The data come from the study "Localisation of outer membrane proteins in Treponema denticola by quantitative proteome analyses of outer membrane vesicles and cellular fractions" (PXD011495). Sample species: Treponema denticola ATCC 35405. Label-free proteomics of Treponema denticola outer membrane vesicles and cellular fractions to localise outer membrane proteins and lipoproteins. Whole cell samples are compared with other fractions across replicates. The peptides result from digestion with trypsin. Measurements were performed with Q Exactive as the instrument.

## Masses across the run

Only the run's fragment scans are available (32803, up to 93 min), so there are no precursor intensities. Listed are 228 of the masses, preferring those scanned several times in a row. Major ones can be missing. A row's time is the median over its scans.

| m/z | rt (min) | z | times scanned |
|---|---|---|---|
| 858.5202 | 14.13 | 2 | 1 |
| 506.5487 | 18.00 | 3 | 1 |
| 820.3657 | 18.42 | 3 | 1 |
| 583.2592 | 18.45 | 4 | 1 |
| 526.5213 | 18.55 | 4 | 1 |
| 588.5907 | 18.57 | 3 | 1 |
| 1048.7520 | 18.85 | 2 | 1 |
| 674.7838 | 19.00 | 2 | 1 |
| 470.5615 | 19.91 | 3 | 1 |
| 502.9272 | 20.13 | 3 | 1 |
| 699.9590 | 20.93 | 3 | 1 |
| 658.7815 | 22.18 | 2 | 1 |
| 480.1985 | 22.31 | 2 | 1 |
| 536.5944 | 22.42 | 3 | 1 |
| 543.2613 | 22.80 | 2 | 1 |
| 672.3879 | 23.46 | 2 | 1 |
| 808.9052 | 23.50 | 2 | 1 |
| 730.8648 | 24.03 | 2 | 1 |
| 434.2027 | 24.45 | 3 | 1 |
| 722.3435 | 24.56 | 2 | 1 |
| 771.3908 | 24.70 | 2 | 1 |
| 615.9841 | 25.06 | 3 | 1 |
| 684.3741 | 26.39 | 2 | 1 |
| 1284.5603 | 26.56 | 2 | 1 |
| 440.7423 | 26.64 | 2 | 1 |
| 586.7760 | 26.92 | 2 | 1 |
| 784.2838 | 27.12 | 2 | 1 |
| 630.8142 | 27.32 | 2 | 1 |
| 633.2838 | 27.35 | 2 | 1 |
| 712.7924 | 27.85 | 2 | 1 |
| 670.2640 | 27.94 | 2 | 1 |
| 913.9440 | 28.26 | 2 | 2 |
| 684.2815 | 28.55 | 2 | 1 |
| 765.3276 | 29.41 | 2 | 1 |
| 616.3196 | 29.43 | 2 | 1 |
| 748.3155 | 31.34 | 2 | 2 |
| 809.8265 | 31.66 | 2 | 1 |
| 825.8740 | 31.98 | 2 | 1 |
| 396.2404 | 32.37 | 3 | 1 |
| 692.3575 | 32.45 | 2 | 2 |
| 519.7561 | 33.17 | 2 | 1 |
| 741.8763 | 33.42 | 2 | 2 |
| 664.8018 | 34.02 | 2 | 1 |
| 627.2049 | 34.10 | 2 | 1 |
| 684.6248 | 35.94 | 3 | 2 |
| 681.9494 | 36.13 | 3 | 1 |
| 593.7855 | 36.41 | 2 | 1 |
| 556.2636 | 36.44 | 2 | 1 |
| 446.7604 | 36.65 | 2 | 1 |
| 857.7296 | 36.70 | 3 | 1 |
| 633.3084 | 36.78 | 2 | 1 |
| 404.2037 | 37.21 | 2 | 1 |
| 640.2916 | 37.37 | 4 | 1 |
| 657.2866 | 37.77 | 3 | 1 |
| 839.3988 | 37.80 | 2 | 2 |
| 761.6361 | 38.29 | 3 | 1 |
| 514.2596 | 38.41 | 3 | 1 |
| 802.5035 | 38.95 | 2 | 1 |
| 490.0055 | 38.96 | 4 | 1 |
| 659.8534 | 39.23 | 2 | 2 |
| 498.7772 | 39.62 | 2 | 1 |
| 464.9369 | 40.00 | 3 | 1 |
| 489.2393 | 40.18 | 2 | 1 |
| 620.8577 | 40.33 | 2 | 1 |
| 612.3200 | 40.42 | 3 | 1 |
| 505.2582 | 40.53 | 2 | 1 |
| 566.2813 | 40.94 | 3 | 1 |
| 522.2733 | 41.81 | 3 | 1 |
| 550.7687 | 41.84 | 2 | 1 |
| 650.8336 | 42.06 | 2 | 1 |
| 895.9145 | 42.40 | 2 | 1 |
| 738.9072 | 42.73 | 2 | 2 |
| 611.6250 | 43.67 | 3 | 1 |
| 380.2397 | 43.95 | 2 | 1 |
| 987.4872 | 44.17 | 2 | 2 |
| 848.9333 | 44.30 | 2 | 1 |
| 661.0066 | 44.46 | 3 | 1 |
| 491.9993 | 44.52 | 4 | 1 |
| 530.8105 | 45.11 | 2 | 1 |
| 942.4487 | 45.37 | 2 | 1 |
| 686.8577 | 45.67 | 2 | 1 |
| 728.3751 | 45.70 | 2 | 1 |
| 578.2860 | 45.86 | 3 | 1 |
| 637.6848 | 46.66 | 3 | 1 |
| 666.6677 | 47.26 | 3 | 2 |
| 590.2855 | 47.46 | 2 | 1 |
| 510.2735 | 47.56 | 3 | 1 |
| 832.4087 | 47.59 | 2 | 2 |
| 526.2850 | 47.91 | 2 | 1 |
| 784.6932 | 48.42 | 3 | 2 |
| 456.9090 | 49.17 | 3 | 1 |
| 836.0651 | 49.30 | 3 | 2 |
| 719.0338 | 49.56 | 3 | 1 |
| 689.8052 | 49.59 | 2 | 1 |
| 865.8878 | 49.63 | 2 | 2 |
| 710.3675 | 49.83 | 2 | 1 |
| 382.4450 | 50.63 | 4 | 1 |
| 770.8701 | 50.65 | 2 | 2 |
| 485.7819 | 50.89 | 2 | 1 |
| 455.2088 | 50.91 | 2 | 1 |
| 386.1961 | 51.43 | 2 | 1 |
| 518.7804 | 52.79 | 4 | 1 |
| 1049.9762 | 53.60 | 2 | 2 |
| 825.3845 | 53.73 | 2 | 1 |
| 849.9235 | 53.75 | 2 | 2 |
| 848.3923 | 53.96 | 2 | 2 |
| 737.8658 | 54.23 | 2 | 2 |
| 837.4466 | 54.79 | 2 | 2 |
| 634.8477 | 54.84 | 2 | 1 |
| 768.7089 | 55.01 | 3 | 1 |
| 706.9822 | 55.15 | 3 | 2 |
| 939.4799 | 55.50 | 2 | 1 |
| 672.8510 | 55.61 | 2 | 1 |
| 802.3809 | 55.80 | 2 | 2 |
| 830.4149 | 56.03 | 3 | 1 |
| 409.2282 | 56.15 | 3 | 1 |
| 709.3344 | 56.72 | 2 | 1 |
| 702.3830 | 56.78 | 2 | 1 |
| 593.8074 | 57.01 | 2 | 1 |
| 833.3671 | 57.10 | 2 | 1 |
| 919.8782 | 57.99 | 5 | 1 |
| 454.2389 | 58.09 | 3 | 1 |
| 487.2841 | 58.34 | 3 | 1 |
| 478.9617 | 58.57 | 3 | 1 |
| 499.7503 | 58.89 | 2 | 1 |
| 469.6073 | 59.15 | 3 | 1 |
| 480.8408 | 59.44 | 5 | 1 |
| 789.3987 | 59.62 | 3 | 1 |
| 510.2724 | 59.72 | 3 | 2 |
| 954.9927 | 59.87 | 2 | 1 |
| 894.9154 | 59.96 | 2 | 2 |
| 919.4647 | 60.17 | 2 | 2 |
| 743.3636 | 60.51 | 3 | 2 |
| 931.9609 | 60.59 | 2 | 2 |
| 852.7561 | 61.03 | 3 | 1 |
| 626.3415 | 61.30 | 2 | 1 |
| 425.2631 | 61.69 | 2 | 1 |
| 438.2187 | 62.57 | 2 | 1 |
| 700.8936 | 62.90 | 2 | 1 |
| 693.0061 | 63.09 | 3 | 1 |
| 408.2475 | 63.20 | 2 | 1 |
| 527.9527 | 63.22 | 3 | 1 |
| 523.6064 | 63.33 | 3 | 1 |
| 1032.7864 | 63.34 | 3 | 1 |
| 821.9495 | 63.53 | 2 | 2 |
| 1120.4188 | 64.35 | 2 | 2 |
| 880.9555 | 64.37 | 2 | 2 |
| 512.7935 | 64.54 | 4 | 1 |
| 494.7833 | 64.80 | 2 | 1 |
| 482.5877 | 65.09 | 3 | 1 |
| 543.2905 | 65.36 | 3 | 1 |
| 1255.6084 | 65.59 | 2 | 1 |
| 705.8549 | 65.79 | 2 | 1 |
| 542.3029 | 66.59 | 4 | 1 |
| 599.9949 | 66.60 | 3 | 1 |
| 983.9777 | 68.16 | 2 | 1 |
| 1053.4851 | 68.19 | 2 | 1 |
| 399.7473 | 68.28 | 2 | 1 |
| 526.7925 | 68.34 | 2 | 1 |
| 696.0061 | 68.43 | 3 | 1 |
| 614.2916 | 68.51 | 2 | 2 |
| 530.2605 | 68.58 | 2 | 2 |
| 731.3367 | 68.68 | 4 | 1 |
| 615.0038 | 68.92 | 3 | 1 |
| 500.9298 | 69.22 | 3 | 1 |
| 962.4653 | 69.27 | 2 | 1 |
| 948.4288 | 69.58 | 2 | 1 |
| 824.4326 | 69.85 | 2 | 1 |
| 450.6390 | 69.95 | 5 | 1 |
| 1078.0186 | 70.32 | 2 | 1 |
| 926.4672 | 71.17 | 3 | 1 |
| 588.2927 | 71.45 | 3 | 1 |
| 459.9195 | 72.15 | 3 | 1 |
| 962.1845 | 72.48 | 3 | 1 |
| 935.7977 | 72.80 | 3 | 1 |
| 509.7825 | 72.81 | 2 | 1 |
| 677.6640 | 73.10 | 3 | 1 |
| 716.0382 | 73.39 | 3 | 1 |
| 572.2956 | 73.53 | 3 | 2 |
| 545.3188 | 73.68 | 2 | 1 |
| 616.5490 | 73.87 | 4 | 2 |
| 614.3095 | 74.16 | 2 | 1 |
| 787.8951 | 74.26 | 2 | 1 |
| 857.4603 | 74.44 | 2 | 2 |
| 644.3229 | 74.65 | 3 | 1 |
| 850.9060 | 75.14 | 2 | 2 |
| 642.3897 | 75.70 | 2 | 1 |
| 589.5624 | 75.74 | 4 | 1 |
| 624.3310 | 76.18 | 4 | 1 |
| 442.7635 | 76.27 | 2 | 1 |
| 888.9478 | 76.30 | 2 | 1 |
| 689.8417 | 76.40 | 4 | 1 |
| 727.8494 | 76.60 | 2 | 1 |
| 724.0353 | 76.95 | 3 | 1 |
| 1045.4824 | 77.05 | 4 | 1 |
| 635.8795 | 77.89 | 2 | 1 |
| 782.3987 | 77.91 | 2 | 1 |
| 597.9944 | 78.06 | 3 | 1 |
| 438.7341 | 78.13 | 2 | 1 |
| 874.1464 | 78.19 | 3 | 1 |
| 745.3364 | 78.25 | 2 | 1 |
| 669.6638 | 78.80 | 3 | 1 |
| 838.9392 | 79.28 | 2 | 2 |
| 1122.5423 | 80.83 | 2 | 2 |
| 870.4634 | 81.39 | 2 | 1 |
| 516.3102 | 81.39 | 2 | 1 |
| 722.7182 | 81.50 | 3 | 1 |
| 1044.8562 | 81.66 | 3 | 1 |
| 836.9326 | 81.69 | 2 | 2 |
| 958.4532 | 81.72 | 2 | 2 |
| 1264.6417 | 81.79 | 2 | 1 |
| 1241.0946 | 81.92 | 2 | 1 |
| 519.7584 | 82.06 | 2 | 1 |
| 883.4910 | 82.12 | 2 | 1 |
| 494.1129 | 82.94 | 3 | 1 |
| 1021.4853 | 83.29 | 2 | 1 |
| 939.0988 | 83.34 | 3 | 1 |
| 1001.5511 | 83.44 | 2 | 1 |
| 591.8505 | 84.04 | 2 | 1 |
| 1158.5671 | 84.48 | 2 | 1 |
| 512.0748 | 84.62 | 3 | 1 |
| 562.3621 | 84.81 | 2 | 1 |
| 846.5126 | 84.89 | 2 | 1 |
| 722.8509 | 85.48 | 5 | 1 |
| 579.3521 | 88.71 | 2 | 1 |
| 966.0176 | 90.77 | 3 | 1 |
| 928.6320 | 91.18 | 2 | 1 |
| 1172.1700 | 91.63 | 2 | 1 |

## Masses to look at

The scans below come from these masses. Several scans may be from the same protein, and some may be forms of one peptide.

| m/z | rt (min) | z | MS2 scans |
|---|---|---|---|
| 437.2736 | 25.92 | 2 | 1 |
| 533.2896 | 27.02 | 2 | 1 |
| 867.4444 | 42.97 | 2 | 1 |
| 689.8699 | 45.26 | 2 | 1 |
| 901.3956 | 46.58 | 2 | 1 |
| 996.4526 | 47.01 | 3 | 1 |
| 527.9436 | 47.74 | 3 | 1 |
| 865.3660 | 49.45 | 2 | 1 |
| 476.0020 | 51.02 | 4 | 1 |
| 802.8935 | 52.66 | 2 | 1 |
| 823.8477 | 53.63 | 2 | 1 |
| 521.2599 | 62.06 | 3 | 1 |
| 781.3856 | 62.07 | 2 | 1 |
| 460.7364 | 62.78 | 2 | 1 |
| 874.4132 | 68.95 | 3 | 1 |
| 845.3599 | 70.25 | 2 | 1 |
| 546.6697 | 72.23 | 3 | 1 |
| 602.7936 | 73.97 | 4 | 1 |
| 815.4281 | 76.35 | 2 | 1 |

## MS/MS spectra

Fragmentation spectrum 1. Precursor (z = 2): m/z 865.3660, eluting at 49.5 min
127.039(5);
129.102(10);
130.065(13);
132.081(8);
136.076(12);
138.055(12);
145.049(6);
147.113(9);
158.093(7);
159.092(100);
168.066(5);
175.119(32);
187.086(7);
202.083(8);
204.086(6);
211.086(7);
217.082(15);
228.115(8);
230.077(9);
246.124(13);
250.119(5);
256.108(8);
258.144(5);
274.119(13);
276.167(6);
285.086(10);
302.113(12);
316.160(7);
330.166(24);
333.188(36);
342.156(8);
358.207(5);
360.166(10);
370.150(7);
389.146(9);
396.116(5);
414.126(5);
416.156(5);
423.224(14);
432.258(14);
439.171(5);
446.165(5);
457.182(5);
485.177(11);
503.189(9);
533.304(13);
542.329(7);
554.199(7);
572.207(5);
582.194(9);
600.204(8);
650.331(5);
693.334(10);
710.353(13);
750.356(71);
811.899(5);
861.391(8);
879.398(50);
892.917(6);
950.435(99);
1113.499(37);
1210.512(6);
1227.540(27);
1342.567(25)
Suggested sequence: GGSWDNYAEGC[Carbamidomethyl]TVGTR
Probability: 99%
Source protein: Sulfatase-modifying factor enzyme-like domain-containing protein (TDE_2515, Q73JX2)
Matched peaks:
- 159.092: immonium W
- 950.435: y9
- 750.356: y7
- 879.398: y8
- 1113.499: y10
- 333.188: y3
- 175.119: y1
- 1227.540: y11
- 1342.567: y12
- 432.258: y4
- 533.304: y5
- 246.124: internal SW-CO
- 274.119: internal SW
- 136.076: immonium Y
- 302.113: internal WD
- 485.177: b5-H2O
- 693.334: y6
- 230.077: internal DN
- 503.189: b5
- 389.146: internal SWD
- 600.204: b6-NH3
- 202.083: b3
- 861.391: y8-H2O
- 256.108: internal SW-H2O
- 370.150: b4-H2O
- 316.160: y3-NH3
- 158.093: y1-NH3
- 1210.512: y11-NH3
- 276.167: y2
- 258.144: internal TVG
- 446.165: internal GSWD
- 416.156: internal WDN

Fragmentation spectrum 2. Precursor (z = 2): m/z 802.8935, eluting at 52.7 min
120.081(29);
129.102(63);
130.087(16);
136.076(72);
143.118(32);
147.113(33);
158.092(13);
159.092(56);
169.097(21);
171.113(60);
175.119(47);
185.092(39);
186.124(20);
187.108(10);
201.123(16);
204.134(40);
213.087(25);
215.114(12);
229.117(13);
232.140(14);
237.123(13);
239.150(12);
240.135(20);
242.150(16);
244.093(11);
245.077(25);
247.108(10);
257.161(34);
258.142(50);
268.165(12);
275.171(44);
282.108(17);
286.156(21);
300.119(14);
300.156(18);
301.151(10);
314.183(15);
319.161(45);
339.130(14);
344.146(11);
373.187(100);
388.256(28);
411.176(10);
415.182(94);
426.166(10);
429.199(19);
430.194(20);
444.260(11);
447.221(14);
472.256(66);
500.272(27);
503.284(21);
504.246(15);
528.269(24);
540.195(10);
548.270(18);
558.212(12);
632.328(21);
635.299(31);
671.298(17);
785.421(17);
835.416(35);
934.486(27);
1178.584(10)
Suggested sequence: DPSGSNIVSLSTQN[Deamidated]GK
Probability: 99%
Source protein: Lipoprotein (TDE_2104, Q73KW3)
Matched peaks:
- 129.102: y1-H2O
- 319.161: y3
- 204.134: y2
- 185.092: a2
- 835.416: y8
- 147.113: y1
- 635.299: y6
- 934.486: y9
- 213.087: b2
- 186.124: y2-H2O
- 430.194: y4-NH3
- 548.270: y5
- 282.108: b3-H2O
- 671.298: b7
- 130.087: y1-NH3
- 300.119: b3
- 447.221: y4
- 339.130: b4-H2O
- 558.212: b6
- 187.108: y2-NH3
- 426.166: b5-H2O
- 301.151: y3-H2O

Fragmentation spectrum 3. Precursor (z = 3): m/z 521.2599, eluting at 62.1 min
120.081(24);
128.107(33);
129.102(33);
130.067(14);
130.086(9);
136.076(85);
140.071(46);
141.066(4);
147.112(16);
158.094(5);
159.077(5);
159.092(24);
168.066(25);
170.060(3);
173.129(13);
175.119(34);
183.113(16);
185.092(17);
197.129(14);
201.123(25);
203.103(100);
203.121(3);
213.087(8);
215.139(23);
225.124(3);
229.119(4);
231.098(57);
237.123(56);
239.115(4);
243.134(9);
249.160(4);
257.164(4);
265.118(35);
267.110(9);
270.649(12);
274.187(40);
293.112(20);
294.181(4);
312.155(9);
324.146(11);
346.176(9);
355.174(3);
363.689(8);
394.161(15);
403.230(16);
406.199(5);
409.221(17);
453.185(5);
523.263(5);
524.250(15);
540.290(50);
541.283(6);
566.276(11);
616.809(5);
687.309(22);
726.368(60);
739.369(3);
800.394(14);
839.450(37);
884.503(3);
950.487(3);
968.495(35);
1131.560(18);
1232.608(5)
Suggested sequence: TEVTYELWHEVR
Probability: 99%
Source protein: Sulfatase-modifying factor enzyme-like domain-containing protein (TDE_2515, Q73JX2)
Matched peaks:
- 203.103: a2
- 136.076: immonium Y
- 726.368: y5
- 231.098: b2
- 237.123: internal TY-CO
- 540.290: y4
- 274.187: y2
- 839.450: y6
- 968.495: y7
- 265.118: internal TY
- 175.119: y1
- 201.123: internal VT
- 159.092: immonium W
- 215.139: internal EL-CO
- 293.112: internal YE
- 1131.560: y8
- 403.230: y3
- 183.113: internal VT-H2O
- 394.161: internal TYE
- 173.129: internal VT-CO
- 270.649: y4²⁺
- 566.276: internal ELWH
- 324.146: internal WH
- 312.155: b3-H2O
- 267.110: internal HE
- 243.134: internal EL
- 213.087: b2-H2O
- 363.689: y5²⁺
- 1232.608: y9
- 616.809: y9²⁺
- 406.199: internal YEL
- 158.094: y1-NH3
- 523.263: y4-NH3
- 453.185: internal WHE
- 229.119: internal EV
- 257.164: y2-NH3
- 239.115: internal HE-CO
- 225.124: internal EL-H2O
- 355.174: y5-NH3²⁺
- 950.487: y7-H2O

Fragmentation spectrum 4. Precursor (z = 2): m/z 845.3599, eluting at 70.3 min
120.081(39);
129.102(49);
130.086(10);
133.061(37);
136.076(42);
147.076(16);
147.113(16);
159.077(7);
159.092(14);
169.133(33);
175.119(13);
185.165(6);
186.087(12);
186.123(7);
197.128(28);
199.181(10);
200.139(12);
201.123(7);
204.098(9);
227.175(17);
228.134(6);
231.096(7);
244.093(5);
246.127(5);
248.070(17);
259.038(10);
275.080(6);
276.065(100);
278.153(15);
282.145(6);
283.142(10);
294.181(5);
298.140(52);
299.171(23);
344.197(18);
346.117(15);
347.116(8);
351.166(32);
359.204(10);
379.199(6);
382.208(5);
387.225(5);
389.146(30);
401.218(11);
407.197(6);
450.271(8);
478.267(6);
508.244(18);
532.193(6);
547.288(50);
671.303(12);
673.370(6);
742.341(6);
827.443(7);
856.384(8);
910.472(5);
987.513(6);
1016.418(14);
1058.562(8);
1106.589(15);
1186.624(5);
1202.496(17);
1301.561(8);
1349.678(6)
Suggested sequence: DC[Carbamidomethyl]IVWC[Carbamidomethyl]NAYTEMK
Probability: 99%
Source protein: Sulfatase-modifying factor enzyme-like domain-containing protein (TDE_2515, Q73JX2)
Matched peaks:
- 276.065: b2
- 129.102: y1-H2O
- 136.076: immonium Y
- 389.146: b3
- 508.244: y4
- 1202.496: y9
- 248.070: a2
- 147.113: y1
- 278.153: y2
- 346.117: internal C[Carbamidomethyl]NA
- 1016.418: y8
- 159.092: immonium W
- 671.303: y5
- 130.086: y1-NH3
- 856.384: y7
- 1301.561: y10
- 742.341: y6
- 407.197: y3
- 532.193: internal WC[Carbamidomethyl]NA

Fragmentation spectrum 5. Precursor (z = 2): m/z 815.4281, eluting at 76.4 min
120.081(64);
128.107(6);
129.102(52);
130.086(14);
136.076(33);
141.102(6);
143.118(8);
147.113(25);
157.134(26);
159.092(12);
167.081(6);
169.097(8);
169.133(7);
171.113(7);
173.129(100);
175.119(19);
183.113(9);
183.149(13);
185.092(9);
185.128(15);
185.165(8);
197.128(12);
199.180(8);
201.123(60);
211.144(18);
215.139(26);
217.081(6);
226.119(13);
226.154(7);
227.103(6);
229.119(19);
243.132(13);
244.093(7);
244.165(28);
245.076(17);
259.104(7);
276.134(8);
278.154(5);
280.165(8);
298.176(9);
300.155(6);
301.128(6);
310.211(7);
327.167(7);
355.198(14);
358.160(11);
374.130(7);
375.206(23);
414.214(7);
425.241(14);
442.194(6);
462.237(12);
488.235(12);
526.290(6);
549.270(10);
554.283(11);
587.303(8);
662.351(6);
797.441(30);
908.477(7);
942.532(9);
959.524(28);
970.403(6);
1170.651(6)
Suggested sequence: ALDSNGLPSLLSSPMK
Probability: 98%
Source protein: Lipoprotein (TDE_2104, Q73KW3)
Matched peaks:
- 129.102: y1-H2O
- 959.524: y9
- 157.134: a2
- 147.113: y1
- 375.206: y3
- 185.128: b2
- 130.086: y1-NH3
- 462.237: y4
- 549.270: y5
- 300.155: b3
- 662.351: y6
- 278.154: y2

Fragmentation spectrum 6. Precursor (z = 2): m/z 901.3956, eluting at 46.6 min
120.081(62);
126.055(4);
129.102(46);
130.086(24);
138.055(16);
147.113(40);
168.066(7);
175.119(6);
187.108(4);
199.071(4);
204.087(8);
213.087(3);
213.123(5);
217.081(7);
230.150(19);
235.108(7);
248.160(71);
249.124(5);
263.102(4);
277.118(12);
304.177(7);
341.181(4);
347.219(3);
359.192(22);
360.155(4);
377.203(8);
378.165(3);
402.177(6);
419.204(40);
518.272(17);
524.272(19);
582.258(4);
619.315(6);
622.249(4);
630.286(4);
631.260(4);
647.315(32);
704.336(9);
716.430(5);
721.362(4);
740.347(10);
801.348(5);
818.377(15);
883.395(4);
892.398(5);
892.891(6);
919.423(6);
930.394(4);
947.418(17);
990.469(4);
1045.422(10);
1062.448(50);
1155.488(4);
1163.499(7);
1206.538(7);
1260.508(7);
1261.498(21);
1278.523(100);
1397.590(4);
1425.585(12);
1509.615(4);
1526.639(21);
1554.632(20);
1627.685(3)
Suggested sequence: RFDVEGNEDTDFETK
Probability: 99%
Source protein: Lipoprotein (TDE_2104, Q73KW3)
Matched peaks:
- 1278.523: b11
- 248.160: y2
- 120.081: immonium F
- 1062.448: b9
- 129.102: y1-H2O
- 419.204: b3
- 147.113: y1
- 647.315: b5
- 130.086: y1-NH3
- 359.192: y3-H2O
- 1261.498: b11-NH3
- 1526.639: a13
- 1554.632: b13
- 230.150: y2-H2O
- 524.272: y4
- 518.272: b4
- 947.418: b8
- 818.377: b7
- 277.118: internal FE
- 1425.585: b12
- 1045.422: b9-NH3
- 740.347: y6
- 704.336: b6
- 377.203: y3
- 235.108: internal FD-CO
- 217.081: internal DT
- 1163.499: b10
- 304.177: b2
- 1260.508: b11-H2O
- 619.315: a5
- 892.891: p-NH3²⁺
- 402.177: b3-NH3
- 919.423: a8
- 801.348: b7-NH3
- 249.124: internal FE-CO
- 892.398: p-H2O²⁺
- 360.155: internal FET-H2O
- 930.394: b8-NH3
- 630.286: b5-NH3
- 1397.590: a12
- 199.071: internal DT-H2O
- 1155.488: y10
- 263.102: internal FD
- 582.258: b10²⁺
- 378.165: internal FET
- 1627.685: y14-H2O

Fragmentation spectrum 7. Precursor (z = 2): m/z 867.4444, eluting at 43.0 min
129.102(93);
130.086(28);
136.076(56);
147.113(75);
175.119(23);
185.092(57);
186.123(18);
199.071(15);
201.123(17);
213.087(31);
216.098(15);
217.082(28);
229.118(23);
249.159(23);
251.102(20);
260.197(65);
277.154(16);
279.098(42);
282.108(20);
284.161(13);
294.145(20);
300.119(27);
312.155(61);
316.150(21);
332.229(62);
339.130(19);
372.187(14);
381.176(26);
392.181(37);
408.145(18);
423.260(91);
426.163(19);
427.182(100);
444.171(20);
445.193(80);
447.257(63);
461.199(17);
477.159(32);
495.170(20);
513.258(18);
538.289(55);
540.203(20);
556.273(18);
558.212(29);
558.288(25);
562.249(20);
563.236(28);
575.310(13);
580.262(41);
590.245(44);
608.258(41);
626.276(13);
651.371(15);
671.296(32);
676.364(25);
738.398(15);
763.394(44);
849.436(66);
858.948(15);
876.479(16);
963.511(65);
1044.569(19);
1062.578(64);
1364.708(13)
Suggested sequence: DPSGSNIVSLSTQN[Deamidated]GKK with an M+1 precursor
Probability: 80%
Source protein: Lipoprotein (TDE_2104, Q73KW3), if the peptide is right
Matched peaks:
- 129.102: y1-H2O
- 147.113: y1
- 963.511: y9
- 1062.578: y10
- 447.257: y4
- 332.229: y3
- 185.092: a2
- 763.394: y7
- 671.296: b7
- 213.087: b2
- 558.212: b6
- 130.086: y1-NH3
- 300.119: b3
- 676.364: y6
- 558.288: y5-NH3
- 444.171: b5
- 540.203: b6-H2O
- 282.108: b3-H2O
- 1044.569: y10-H2O
- 426.163: b5-H2O
- 339.130: b4-H2O
- 556.273: internal PSGSNI
- 876.479: y8
- 372.187: internal GSNI
- 575.310: y5

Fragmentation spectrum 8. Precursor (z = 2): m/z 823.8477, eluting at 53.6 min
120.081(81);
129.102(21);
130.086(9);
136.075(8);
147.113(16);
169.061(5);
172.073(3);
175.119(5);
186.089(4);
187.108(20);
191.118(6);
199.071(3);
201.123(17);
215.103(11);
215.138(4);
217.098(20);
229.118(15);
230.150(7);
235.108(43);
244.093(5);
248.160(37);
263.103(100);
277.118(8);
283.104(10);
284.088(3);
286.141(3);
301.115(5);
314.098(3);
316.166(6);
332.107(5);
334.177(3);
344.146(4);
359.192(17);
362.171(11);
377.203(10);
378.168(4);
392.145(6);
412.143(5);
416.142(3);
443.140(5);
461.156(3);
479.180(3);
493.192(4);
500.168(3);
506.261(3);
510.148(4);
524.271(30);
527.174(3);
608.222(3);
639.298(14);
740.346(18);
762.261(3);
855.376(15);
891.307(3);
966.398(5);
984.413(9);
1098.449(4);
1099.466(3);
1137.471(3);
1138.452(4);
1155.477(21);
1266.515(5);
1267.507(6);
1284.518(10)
Suggested sequence: FDVEGNEDTDFETK with an M+1 precursor
Probability: 99%
Source protein: Lipoprotein (TDE_2104, Q73KW3)
Matched peaks:
- 263.103: b2
- 120.081: immonium F
- 235.108: a2
- 248.160: y2
- 524.271: y4
- 129.102: y1-H2O
- 1155.477: y10
- 187.108: internal DV-CO
- 740.346: y6
- 201.123: internal VE-CO
- 359.192: y3-H2O
- 147.113: y1
- 229.118: internal VE
- 855.376: y7
- 639.298: y5
- 362.171: b3
- 215.103: internal DV
- 1284.518: y11
- 377.203: y3
- 283.104: internal EGN-H2O
- 984.413: y8
- 130.086: y1-NH3
- 277.118: internal FE
- 230.150: y2-H2O
- 392.145: internal DFE
- 1267.507: y11-H2O M+1
- 301.115: internal EGN
- 332.107: internal DTD
- 1266.515: y11-H2O
- 244.093: internal NE
- 966.398: y8-H2O
- 1098.449: y9
- 1138.452: y10-NH3
- 378.168: internal FET
- 344.146: internal DVE
- 493.192: internal TDFE
- 314.098: internal DTD-H2O
- 506.261: y4-H2O
- 334.177: a3
- 172.073: internal GN
- 286.141: internal VEG
- 1137.471: y10-H2O
- 479.180: internal DTDF
- 416.142: internal GNED

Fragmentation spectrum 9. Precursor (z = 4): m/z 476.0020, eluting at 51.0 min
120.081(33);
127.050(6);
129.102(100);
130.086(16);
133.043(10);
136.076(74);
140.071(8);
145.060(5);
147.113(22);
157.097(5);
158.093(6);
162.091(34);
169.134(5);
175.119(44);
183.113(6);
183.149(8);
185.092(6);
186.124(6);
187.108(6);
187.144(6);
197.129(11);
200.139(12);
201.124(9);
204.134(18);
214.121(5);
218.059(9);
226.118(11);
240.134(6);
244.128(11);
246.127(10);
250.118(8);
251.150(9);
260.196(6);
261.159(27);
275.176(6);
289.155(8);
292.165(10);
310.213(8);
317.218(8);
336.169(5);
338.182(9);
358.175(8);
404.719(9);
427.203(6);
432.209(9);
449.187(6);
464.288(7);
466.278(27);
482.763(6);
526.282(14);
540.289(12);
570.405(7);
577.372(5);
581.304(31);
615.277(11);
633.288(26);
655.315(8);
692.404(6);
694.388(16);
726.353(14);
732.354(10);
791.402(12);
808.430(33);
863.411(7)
Suggested sequence: ETYKEVVSGVNIDKYR with an M+1 precursor
Probability: 99%
Source protein: Lipoprotein (TDE_2104, Q73KW3)
Matched peaks:
- 136.076: immonium Y
- 175.119: y1
- 808.430: y6
- 581.304: y4
- 466.278: y3
- 633.288: b5-H2O
- 694.388: y5
- 526.282: y9²⁺
- 791.402: y6-NH3
- 244.128: internal VSG
- 226.118: internal VSG-H2O
- 732.354: b6-H2O
- 404.719: y6²⁺
- 338.182: y2
- 358.175: internal SGVN
- 482.763: y8²⁺
- 158.093: y1-NH3

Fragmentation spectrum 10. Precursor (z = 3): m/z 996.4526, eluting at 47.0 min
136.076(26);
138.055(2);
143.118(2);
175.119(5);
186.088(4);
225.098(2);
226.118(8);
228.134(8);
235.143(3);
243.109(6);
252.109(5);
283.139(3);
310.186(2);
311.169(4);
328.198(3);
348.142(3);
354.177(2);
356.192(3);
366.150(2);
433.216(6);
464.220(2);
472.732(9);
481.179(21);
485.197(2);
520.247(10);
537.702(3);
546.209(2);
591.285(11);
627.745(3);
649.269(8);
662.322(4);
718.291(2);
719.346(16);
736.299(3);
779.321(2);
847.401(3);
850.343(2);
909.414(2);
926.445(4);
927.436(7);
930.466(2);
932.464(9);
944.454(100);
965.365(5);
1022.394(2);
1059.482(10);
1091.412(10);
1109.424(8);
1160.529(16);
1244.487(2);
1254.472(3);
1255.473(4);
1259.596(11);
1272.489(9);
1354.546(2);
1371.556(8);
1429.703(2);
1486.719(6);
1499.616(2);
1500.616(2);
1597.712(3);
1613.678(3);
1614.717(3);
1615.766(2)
Suggested sequence: HNNDPASNDGSYVQGGIVTDPQGAASGSNR with an M+2 precursor
Probability: 98%
Source protein: Sulfatase-modifying factor enzyme-like domain-containing protein (TDE_2515, Q73JX2)
Matched peaks:
- 944.454: y10
- 136.076: immonium Y
- 481.179: b4
- 719.346: y8
- 1160.529: y12
- 1259.596: y13
- 591.285: y6
- 1091.412: b11-H2O
- 1059.482: y11
- 520.247: y5
- 1272.489: b12
- 472.732: y10²⁺
- 649.269: b6
- 1109.424: b11
- 228.134: internal VQ
- 226.118: internal PQ
- 1371.556: b13
- 927.436: y10-NH3
- 1486.719: y16
- 433.216: y4
- 243.109: internal QGG
- 965.365: b9
- 175.119: y1
- 252.109: b2
- 1255.473: b12-NH3
- 186.088: internal QG
- 926.445: y10-H2O
- 662.322: y7
- 1254.472: b12-H2O
- 847.401: y9
- 736.299: b7
- 283.139: internal PQG
- 356.192: internal QGGI
- 627.745: b12-H2O²⁺
- 348.142: b3-H2O
- 718.291: b7-H2O
- 485.197: internal PASND
- 1244.487: a12
- 354.177: internal PQGA
- 464.220: y10-NH3²⁺
- 1429.703: y15
- 850.343: b8
- 366.150: b3
- 1500.616: b14 M+1
- 546.209: b11-H2O²⁺
- 1022.394: b10
- 1499.616: b14

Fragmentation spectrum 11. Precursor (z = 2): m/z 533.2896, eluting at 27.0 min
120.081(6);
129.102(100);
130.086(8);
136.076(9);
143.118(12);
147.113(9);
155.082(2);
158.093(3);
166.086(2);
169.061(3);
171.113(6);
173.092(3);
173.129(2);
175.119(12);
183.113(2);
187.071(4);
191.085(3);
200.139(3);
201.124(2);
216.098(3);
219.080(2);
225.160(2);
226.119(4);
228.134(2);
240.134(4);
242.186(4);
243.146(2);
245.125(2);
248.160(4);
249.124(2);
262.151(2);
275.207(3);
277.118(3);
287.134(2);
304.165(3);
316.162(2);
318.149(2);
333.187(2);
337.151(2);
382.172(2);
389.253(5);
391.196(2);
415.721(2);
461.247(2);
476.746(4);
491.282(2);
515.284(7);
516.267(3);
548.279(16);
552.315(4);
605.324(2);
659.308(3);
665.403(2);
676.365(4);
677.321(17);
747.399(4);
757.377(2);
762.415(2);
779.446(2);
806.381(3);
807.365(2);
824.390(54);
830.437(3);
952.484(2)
Suggested sequence: LKFESQASR
Probability: 99%
Source protein: Lipoprotein (TDE_2104, Q73KW3)
Matched peaks:
- 824.390: y7
- 677.321: y6
- 548.279: y5
- 175.119: y1
- 120.081: immonium F
- 389.253: b3
- 242.186: b2
- 476.746: y8²⁺
- 806.381: y7-H2O
- 158.093: y1-NH3
- 659.308: y6-H2O
- 605.324: b5
- 807.365: y7-NH3
- 287.134: internal SQA
- 952.484: y8
- 316.162: y3-NH3
- 461.247: y4
- 225.160: b2-NH3
- 333.187: y3
- 245.125: y2-NH3
- 262.151: y2

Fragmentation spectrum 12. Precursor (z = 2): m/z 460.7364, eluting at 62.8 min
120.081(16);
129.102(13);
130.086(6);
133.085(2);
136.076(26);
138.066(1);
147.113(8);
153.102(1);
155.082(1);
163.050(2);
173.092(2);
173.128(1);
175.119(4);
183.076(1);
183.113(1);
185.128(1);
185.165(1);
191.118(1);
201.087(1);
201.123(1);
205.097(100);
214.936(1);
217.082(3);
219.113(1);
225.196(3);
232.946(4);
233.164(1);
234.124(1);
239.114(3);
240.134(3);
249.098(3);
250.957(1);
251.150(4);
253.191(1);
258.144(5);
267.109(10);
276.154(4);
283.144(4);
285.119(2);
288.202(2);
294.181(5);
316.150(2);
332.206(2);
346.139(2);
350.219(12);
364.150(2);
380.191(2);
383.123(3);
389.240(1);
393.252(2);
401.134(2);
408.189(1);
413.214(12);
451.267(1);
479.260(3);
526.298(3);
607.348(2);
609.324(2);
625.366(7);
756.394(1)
Suggested sequence: YFTDVFK with an M+1 precursor
Probability: 85%
Source protein: Lipoprotein (TDE_2104, Q73KW3)
Matched peaks:
- 136.076: immonium Y
- 120.081: immonium F
- 129.102: y1-H2O
- 147.113: y1
- 130.086: y1-NH3
- 294.181: y2
- 283.144: a2
- 609.324: y5
- 316.150: internal TDV
- 364.150: internal FTD
- 346.139: internal FTD-H2O
- 393.252: y3
- 756.394: y6

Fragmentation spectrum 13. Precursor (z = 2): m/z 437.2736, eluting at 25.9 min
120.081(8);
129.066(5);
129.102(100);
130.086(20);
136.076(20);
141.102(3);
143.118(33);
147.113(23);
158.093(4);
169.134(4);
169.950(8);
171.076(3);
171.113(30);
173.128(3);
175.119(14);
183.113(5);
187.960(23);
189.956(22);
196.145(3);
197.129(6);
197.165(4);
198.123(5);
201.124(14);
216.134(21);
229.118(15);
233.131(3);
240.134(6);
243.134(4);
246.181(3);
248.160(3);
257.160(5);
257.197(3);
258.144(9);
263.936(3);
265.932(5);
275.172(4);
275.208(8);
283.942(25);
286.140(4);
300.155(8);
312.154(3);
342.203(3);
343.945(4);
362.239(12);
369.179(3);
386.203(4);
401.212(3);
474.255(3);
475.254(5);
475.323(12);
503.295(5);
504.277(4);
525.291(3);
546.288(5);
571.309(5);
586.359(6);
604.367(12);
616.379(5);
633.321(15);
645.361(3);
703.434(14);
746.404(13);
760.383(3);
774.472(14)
Suggested sequence: VAVELSKK
Probability: 99%
Source protein: Lipoprotein (TDE_2104, Q73KW3)
Matched peaks:
- 129.102: y1-H2O
- 143.118: a2
- 171.113: b2
- 147.113: y1
- 130.086: y1-NH3
- 774.472: y7
- 703.434: y6
- 604.367: y5
- 475.323: y4
- 362.239: y3
- 275.208: y2
- 300.155: internal AVE
- 586.359: y5-H2O
- 257.197: y2-H2O
- 342.203: internal VEL

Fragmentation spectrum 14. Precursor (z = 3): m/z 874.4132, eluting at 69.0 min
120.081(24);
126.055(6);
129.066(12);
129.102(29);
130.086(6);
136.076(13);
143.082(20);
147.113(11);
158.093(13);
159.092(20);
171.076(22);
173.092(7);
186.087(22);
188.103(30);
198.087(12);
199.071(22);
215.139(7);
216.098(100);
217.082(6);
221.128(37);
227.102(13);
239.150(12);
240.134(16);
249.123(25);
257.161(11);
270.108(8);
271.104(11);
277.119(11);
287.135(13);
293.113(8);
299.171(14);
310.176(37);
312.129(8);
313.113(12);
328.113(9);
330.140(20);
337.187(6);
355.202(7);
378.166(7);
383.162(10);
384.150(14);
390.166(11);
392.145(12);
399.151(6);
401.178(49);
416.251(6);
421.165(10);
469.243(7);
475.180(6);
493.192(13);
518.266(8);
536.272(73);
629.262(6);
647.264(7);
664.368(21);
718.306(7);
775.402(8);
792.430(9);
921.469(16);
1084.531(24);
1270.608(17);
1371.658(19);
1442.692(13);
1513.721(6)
Suggested sequence: NTNAITFEDTAATWYEQKPEYK with an M+1 precursor
Probability: 99%
Source protein: Lipoprotein (TDE_2104, Q73KW3)
Matched peaks:
- 216.098: b2
- 536.272: y4
- 401.178: b4
- 310.176: y2
- 221.128: internal TF-CO
- 188.103: a2
- 129.102: y1-H2O
- 249.123: internal TF
- 1084.531: y8
- 120.081: immonium F
- 186.087: internal NA
- 199.071: b2-NH3
- 664.368: y5
- 143.082: internal AA
- 159.092: immonium W
- 330.140: b3
- 1371.658: y10
- 1270.608: y9
- 921.469: y7
- 384.150: b4-NH3
- 299.171: internal NAI
- 287.135: internal TNA
- 158.093: internal NA-CO
- 136.076: immonium Y
- 227.102: internal PE
- 1442.692: y11
- 493.192: internal TFED
- 198.087: b2-H2O
- 392.145: internal FED
- 313.113: b3-NH3
- 147.113: y1
- 390.166: internal PEY
- 277.119: internal FE
- 257.161: internal QK
- 792.430: y6
- 775.402: y6-NH3
- 312.129: b3-H2O
- 293.113: internal YE
- 518.266: y4-H2O
- 215.139: internal IT
- 378.166: internal TFE
- 173.092: internal TA
- 1513.721: y12
- 130.086: y1-NH3
- 217.082: internal DT

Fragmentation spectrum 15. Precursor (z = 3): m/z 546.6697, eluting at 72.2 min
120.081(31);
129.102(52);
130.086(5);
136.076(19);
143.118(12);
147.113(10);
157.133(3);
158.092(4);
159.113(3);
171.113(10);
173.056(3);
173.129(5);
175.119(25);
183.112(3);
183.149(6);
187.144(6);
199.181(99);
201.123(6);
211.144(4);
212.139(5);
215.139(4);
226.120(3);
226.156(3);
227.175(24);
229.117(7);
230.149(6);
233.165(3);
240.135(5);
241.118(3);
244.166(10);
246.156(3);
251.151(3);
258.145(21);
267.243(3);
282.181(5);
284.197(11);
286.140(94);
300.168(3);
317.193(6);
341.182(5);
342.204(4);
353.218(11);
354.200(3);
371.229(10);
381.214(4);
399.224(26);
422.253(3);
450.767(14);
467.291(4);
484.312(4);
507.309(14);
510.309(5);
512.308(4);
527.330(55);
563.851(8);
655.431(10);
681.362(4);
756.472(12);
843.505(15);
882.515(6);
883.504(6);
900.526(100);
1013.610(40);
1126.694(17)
Suggested sequence: LLDGILIGSTKPIAAR
Probability: 99%
Source protein: Lipoprotein (TDE_2104, Q73KW3)
Matched peaks:
- 900.526: y9
- 199.181: a2
- 286.140: internal LDG
- 527.330: y5
- 1013.610: y10
- 399.224: b4
- 175.119: y1
- 227.175: b2
- 258.145: internal IGS
- 1126.694: y11
- 843.505: y8
- 450.767: y9²⁺
- 507.309: y10²⁺
- 756.472: y7
- 143.118: internal GI-CO
- 284.197: internal GIL
- 353.218: internal PIAA
- 655.431: y6
- 371.229: a4
- 171.113: internal GI
- 563.851: y11²⁺
- 229.117: internal LD
- 201.123: internal LD-CO
- 883.504: y9-NH3
- 230.149: internal TK
- 183.149: internal PI-CO
- 317.193: y3
- 510.309: y5-NH3
- 212.139: internal TK-H2O
- 240.135: internal IGS-H2O
- 282.181: internal PIA
- 211.144: internal PI
- 158.092: y1-NH3
- 512.308: b5
- 484.312: a5
- 342.204: b3
- 381.214: b4-H2O
- 246.156: y2
- 173.056: internal DG
- 300.168: y3-NH3
- 226.156: internal KP
- 422.253: y8²⁺

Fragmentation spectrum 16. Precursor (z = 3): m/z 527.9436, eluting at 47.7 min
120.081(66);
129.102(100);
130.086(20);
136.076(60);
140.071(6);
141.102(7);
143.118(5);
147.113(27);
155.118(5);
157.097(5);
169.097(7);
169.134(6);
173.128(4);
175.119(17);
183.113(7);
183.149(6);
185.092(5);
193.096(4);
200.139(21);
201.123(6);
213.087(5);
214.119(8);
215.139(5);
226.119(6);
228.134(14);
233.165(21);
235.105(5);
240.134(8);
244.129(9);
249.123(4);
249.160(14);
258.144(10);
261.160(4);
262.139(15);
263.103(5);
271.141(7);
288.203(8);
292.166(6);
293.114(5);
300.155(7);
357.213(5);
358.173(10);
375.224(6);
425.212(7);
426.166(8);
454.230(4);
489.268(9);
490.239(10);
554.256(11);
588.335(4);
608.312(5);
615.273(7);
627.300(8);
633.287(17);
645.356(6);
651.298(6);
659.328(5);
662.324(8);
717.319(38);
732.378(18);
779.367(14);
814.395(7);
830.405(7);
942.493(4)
Suggested sequence: ETYKEVVSGVNIDK with an M+1 precursor
Probability: 99%
Source protein: Lipoprotein (TDE_2104, Q73KW3)
Matched peaks:
- 129.102: y1-H2O
- 136.076: immonium Y
- 147.113: y1
- 130.086: y1-NH3
- 633.287: b5-H2O
- 262.139: y2
- 358.173: internal SGVN
- 244.129: y2-H2O
- 489.268: y4
- 271.141: internal GVN
- 651.298: b5
- 375.224: y3
- 645.356: y6
- 213.087: b2-H2O
- 357.213: y3-H2O
- 588.335: y5

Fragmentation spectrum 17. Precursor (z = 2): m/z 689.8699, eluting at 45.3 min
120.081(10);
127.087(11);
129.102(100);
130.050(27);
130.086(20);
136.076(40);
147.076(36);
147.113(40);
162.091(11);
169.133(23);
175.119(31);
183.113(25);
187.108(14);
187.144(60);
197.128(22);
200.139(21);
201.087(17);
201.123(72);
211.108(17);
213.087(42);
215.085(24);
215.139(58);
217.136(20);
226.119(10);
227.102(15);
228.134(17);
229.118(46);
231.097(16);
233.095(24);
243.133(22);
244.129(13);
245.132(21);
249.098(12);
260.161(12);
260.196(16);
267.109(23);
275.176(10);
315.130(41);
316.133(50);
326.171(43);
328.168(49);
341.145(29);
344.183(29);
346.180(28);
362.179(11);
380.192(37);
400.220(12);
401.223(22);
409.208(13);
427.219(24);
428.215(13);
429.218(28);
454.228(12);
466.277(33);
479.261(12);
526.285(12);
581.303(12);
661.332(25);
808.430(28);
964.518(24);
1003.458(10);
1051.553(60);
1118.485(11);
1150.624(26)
Suggested sequence: EVVSGVNIDKYR
Probability: 99%
Source protein: Lipoprotein (TDE_2104, Q73KW3)
Matched peaks:
- 201.123: a2
- 1051.553: y9
- 229.118: b2
- 136.076: immonium Y
- 466.277: y3
- 175.119: y1
- 808.430: y6
- 1150.624: y10
- 964.518: y8
- 211.108: b2-H2O
- 244.129: internal VSG
- 526.285: y9²⁺
- 581.303: y4
- 454.228: b5-H2O
- 226.119: internal VSG-H2O

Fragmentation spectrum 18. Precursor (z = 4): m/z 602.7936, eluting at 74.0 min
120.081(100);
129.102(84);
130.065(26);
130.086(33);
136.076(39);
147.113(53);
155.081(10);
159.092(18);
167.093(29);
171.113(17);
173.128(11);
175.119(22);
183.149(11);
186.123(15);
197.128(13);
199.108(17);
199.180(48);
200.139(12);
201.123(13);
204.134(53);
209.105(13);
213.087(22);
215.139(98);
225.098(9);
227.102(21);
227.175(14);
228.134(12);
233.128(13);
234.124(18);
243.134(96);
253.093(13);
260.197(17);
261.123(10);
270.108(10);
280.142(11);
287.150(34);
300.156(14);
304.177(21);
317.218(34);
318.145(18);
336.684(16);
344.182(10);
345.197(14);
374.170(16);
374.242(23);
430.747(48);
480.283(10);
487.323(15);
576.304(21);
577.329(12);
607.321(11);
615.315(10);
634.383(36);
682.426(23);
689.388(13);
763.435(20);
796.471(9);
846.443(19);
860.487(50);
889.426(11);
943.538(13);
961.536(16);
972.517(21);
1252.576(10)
Suggested sequence: FRWNLGDTFDHATPDGPYLGK with an M+1 precursor
Probability: 90%
Source protein: Lipoprotein (TDE_2104, Q73KW3)
Matched peaks:
- 120.081: immonium F
- 129.102: y1-H2O
- 147.113: y1
- 204.134: y2
- 136.076: immonium Y
- 317.218: y3
- 287.150: b2-NH3
- 130.086: y1-NH3
- 304.177: b2
- 846.443: y8
- 159.092: immonium W
- 318.145: internal GPY
- 186.123: y2-H2O
- 577.329: y5
- 889.426: b7
- 480.283: y4
- 1252.576: b10
- 270.108: internal PDG

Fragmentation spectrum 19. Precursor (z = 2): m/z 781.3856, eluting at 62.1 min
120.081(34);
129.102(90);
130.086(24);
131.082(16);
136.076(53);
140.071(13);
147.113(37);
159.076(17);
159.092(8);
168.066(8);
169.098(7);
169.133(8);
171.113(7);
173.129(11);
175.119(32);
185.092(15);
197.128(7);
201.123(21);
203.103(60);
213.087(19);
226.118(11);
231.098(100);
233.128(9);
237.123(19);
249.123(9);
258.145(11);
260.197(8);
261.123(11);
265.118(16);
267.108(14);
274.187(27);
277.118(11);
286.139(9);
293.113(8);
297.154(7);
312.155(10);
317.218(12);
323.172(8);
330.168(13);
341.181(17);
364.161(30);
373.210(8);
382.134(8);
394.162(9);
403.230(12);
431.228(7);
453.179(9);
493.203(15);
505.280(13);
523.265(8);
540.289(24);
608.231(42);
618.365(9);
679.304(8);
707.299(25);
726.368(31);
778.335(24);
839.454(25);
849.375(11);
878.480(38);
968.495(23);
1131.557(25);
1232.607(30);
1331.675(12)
Same neutral mass as scan 3, at another charge and at about the same time. The peaks in common include scan 3's y2, y3, y4, y5, y6, y7, y8 and y9.
Suggested sequence: TEVTYELWHEVR
Probability: 99%
Source protein: Sulfatase-modifying factor enzyme-like domain-containing protein (TDE_2515, Q73JX2)
Matched peaks:
- 231.098: b2
- 203.103: a2
- 136.076: immonium Y
- 175.119: y1
- 726.368: y5
- 1232.607: y9
- 274.187: y2
- 839.454: y6
- 1131.557: y8
- 540.289: y4
- 968.495: y7
- 201.123: internal VT
- 237.123: internal TY-CO
- 213.087: b2-H2O
- 265.118: internal TY
- 267.108: internal HE
- 330.168: b3
- 403.230: y3
- 1331.675: y10
- 173.129: internal VT-CO
- 312.155: b3-H2O
- 394.162: internal TYE
- 159.092: immonium W
- 523.265: y4-NH3
- 293.113: internal YE

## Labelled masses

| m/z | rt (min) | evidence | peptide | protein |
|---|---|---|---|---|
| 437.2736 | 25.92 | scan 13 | VAVELSKK | Lipoprotein (Q73KW3) |
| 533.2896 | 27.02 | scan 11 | LKFESQASR | Lipoprotein (Q73KW3) |
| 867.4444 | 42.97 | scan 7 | DPSGSNIVSLSTQN[Deamidated]GKK with an M+1 precursor (uncertain) | Lipoprotein (Q73KW3), if the peptide is right |
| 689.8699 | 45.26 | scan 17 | EVVSGVNIDKYR | Lipoprotein (Q73KW3) |
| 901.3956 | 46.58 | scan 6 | RFDVEGNEDTDFETK | Lipoprotein (Q73KW3) |
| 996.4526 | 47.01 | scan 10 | HNNDPASNDGSYVQGGIVTDPQGAASGSNR with an M+2 precursor | Sulfatase-modifying factor enzyme-like domain-containing protein (Q73JX2) |
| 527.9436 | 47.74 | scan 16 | ETYKEVVSGVNIDK with an M+1 precursor | Lipoprotein (Q73KW3) |
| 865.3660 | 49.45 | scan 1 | GGSWDNYAEGC[Carbamidomethyl]TVGTR | Sulfatase-modifying factor enzyme-like domain-containing protein (Q73JX2) |
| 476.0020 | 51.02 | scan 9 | ETYKEVVSGVNIDKYR with an M+1 precursor | Lipoprotein (Q73KW3) |
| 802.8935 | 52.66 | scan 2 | DPSGSNIVSLSTQN[Deamidated]GK | Lipoprotein (Q73KW3) |
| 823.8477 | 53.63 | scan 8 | FDVEGNEDTDFETK with an M+1 precursor | Lipoprotein (Q73KW3) |
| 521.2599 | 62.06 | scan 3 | TEVTYELWHEVR | Sulfatase-modifying factor enzyme-like domain-containing protein (Q73JX2) |
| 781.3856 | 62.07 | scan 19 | TEVTYELWHEVR | Sulfatase-modifying factor enzyme-like domain-containing protein (Q73JX2) |
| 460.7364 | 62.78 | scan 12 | YFTDVFK with an M+1 precursor | Lipoprotein (Q73KW3) |
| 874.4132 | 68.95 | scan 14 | NTNAITFEDTAATWYEQKPEYK with an M+1 precursor | Lipoprotein (Q73KW3) |
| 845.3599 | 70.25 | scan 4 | DC[Carbamidomethyl]IVWC[Carbamidomethyl]NAYTEMK | Sulfatase-modifying factor enzyme-like domain-containing protein (Q73JX2) |
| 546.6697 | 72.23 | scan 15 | LLDGILIGSTKPIAAR | Lipoprotein (Q73KW3) |
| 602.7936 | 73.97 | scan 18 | FRWNLGDTFDHATPDGPYLGK with an M+1 precursor | Lipoprotein (Q73KW3) |
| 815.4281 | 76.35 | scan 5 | ALDSNGLPSLLSSPMK | Lipoprotein (Q73KW3) |

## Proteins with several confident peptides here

- Scans 1, 3, 4, 10 and 19: 4 peptides of Sulfatase-modifying factor enzyme-like domain-containing protein (TDE_2515, Q73JX2). These scans cover residues 89-100, 152-164, 293-322 and 326-341 of its 361 residues.
- Scans 2, 5, 6, 8, 9, 11, 12, 13, 14, 15, 16, 17 and 18: 13 peptides of Lipoprotein (TDE_2104, Q73KW3). These scans cover residues 44-59, 120-127, 142-157, 159-174, 194-208, 307-315, 444-465, 588-608, 633-648 and 734-740 of its 852 residues. Scan 7 may belong here too.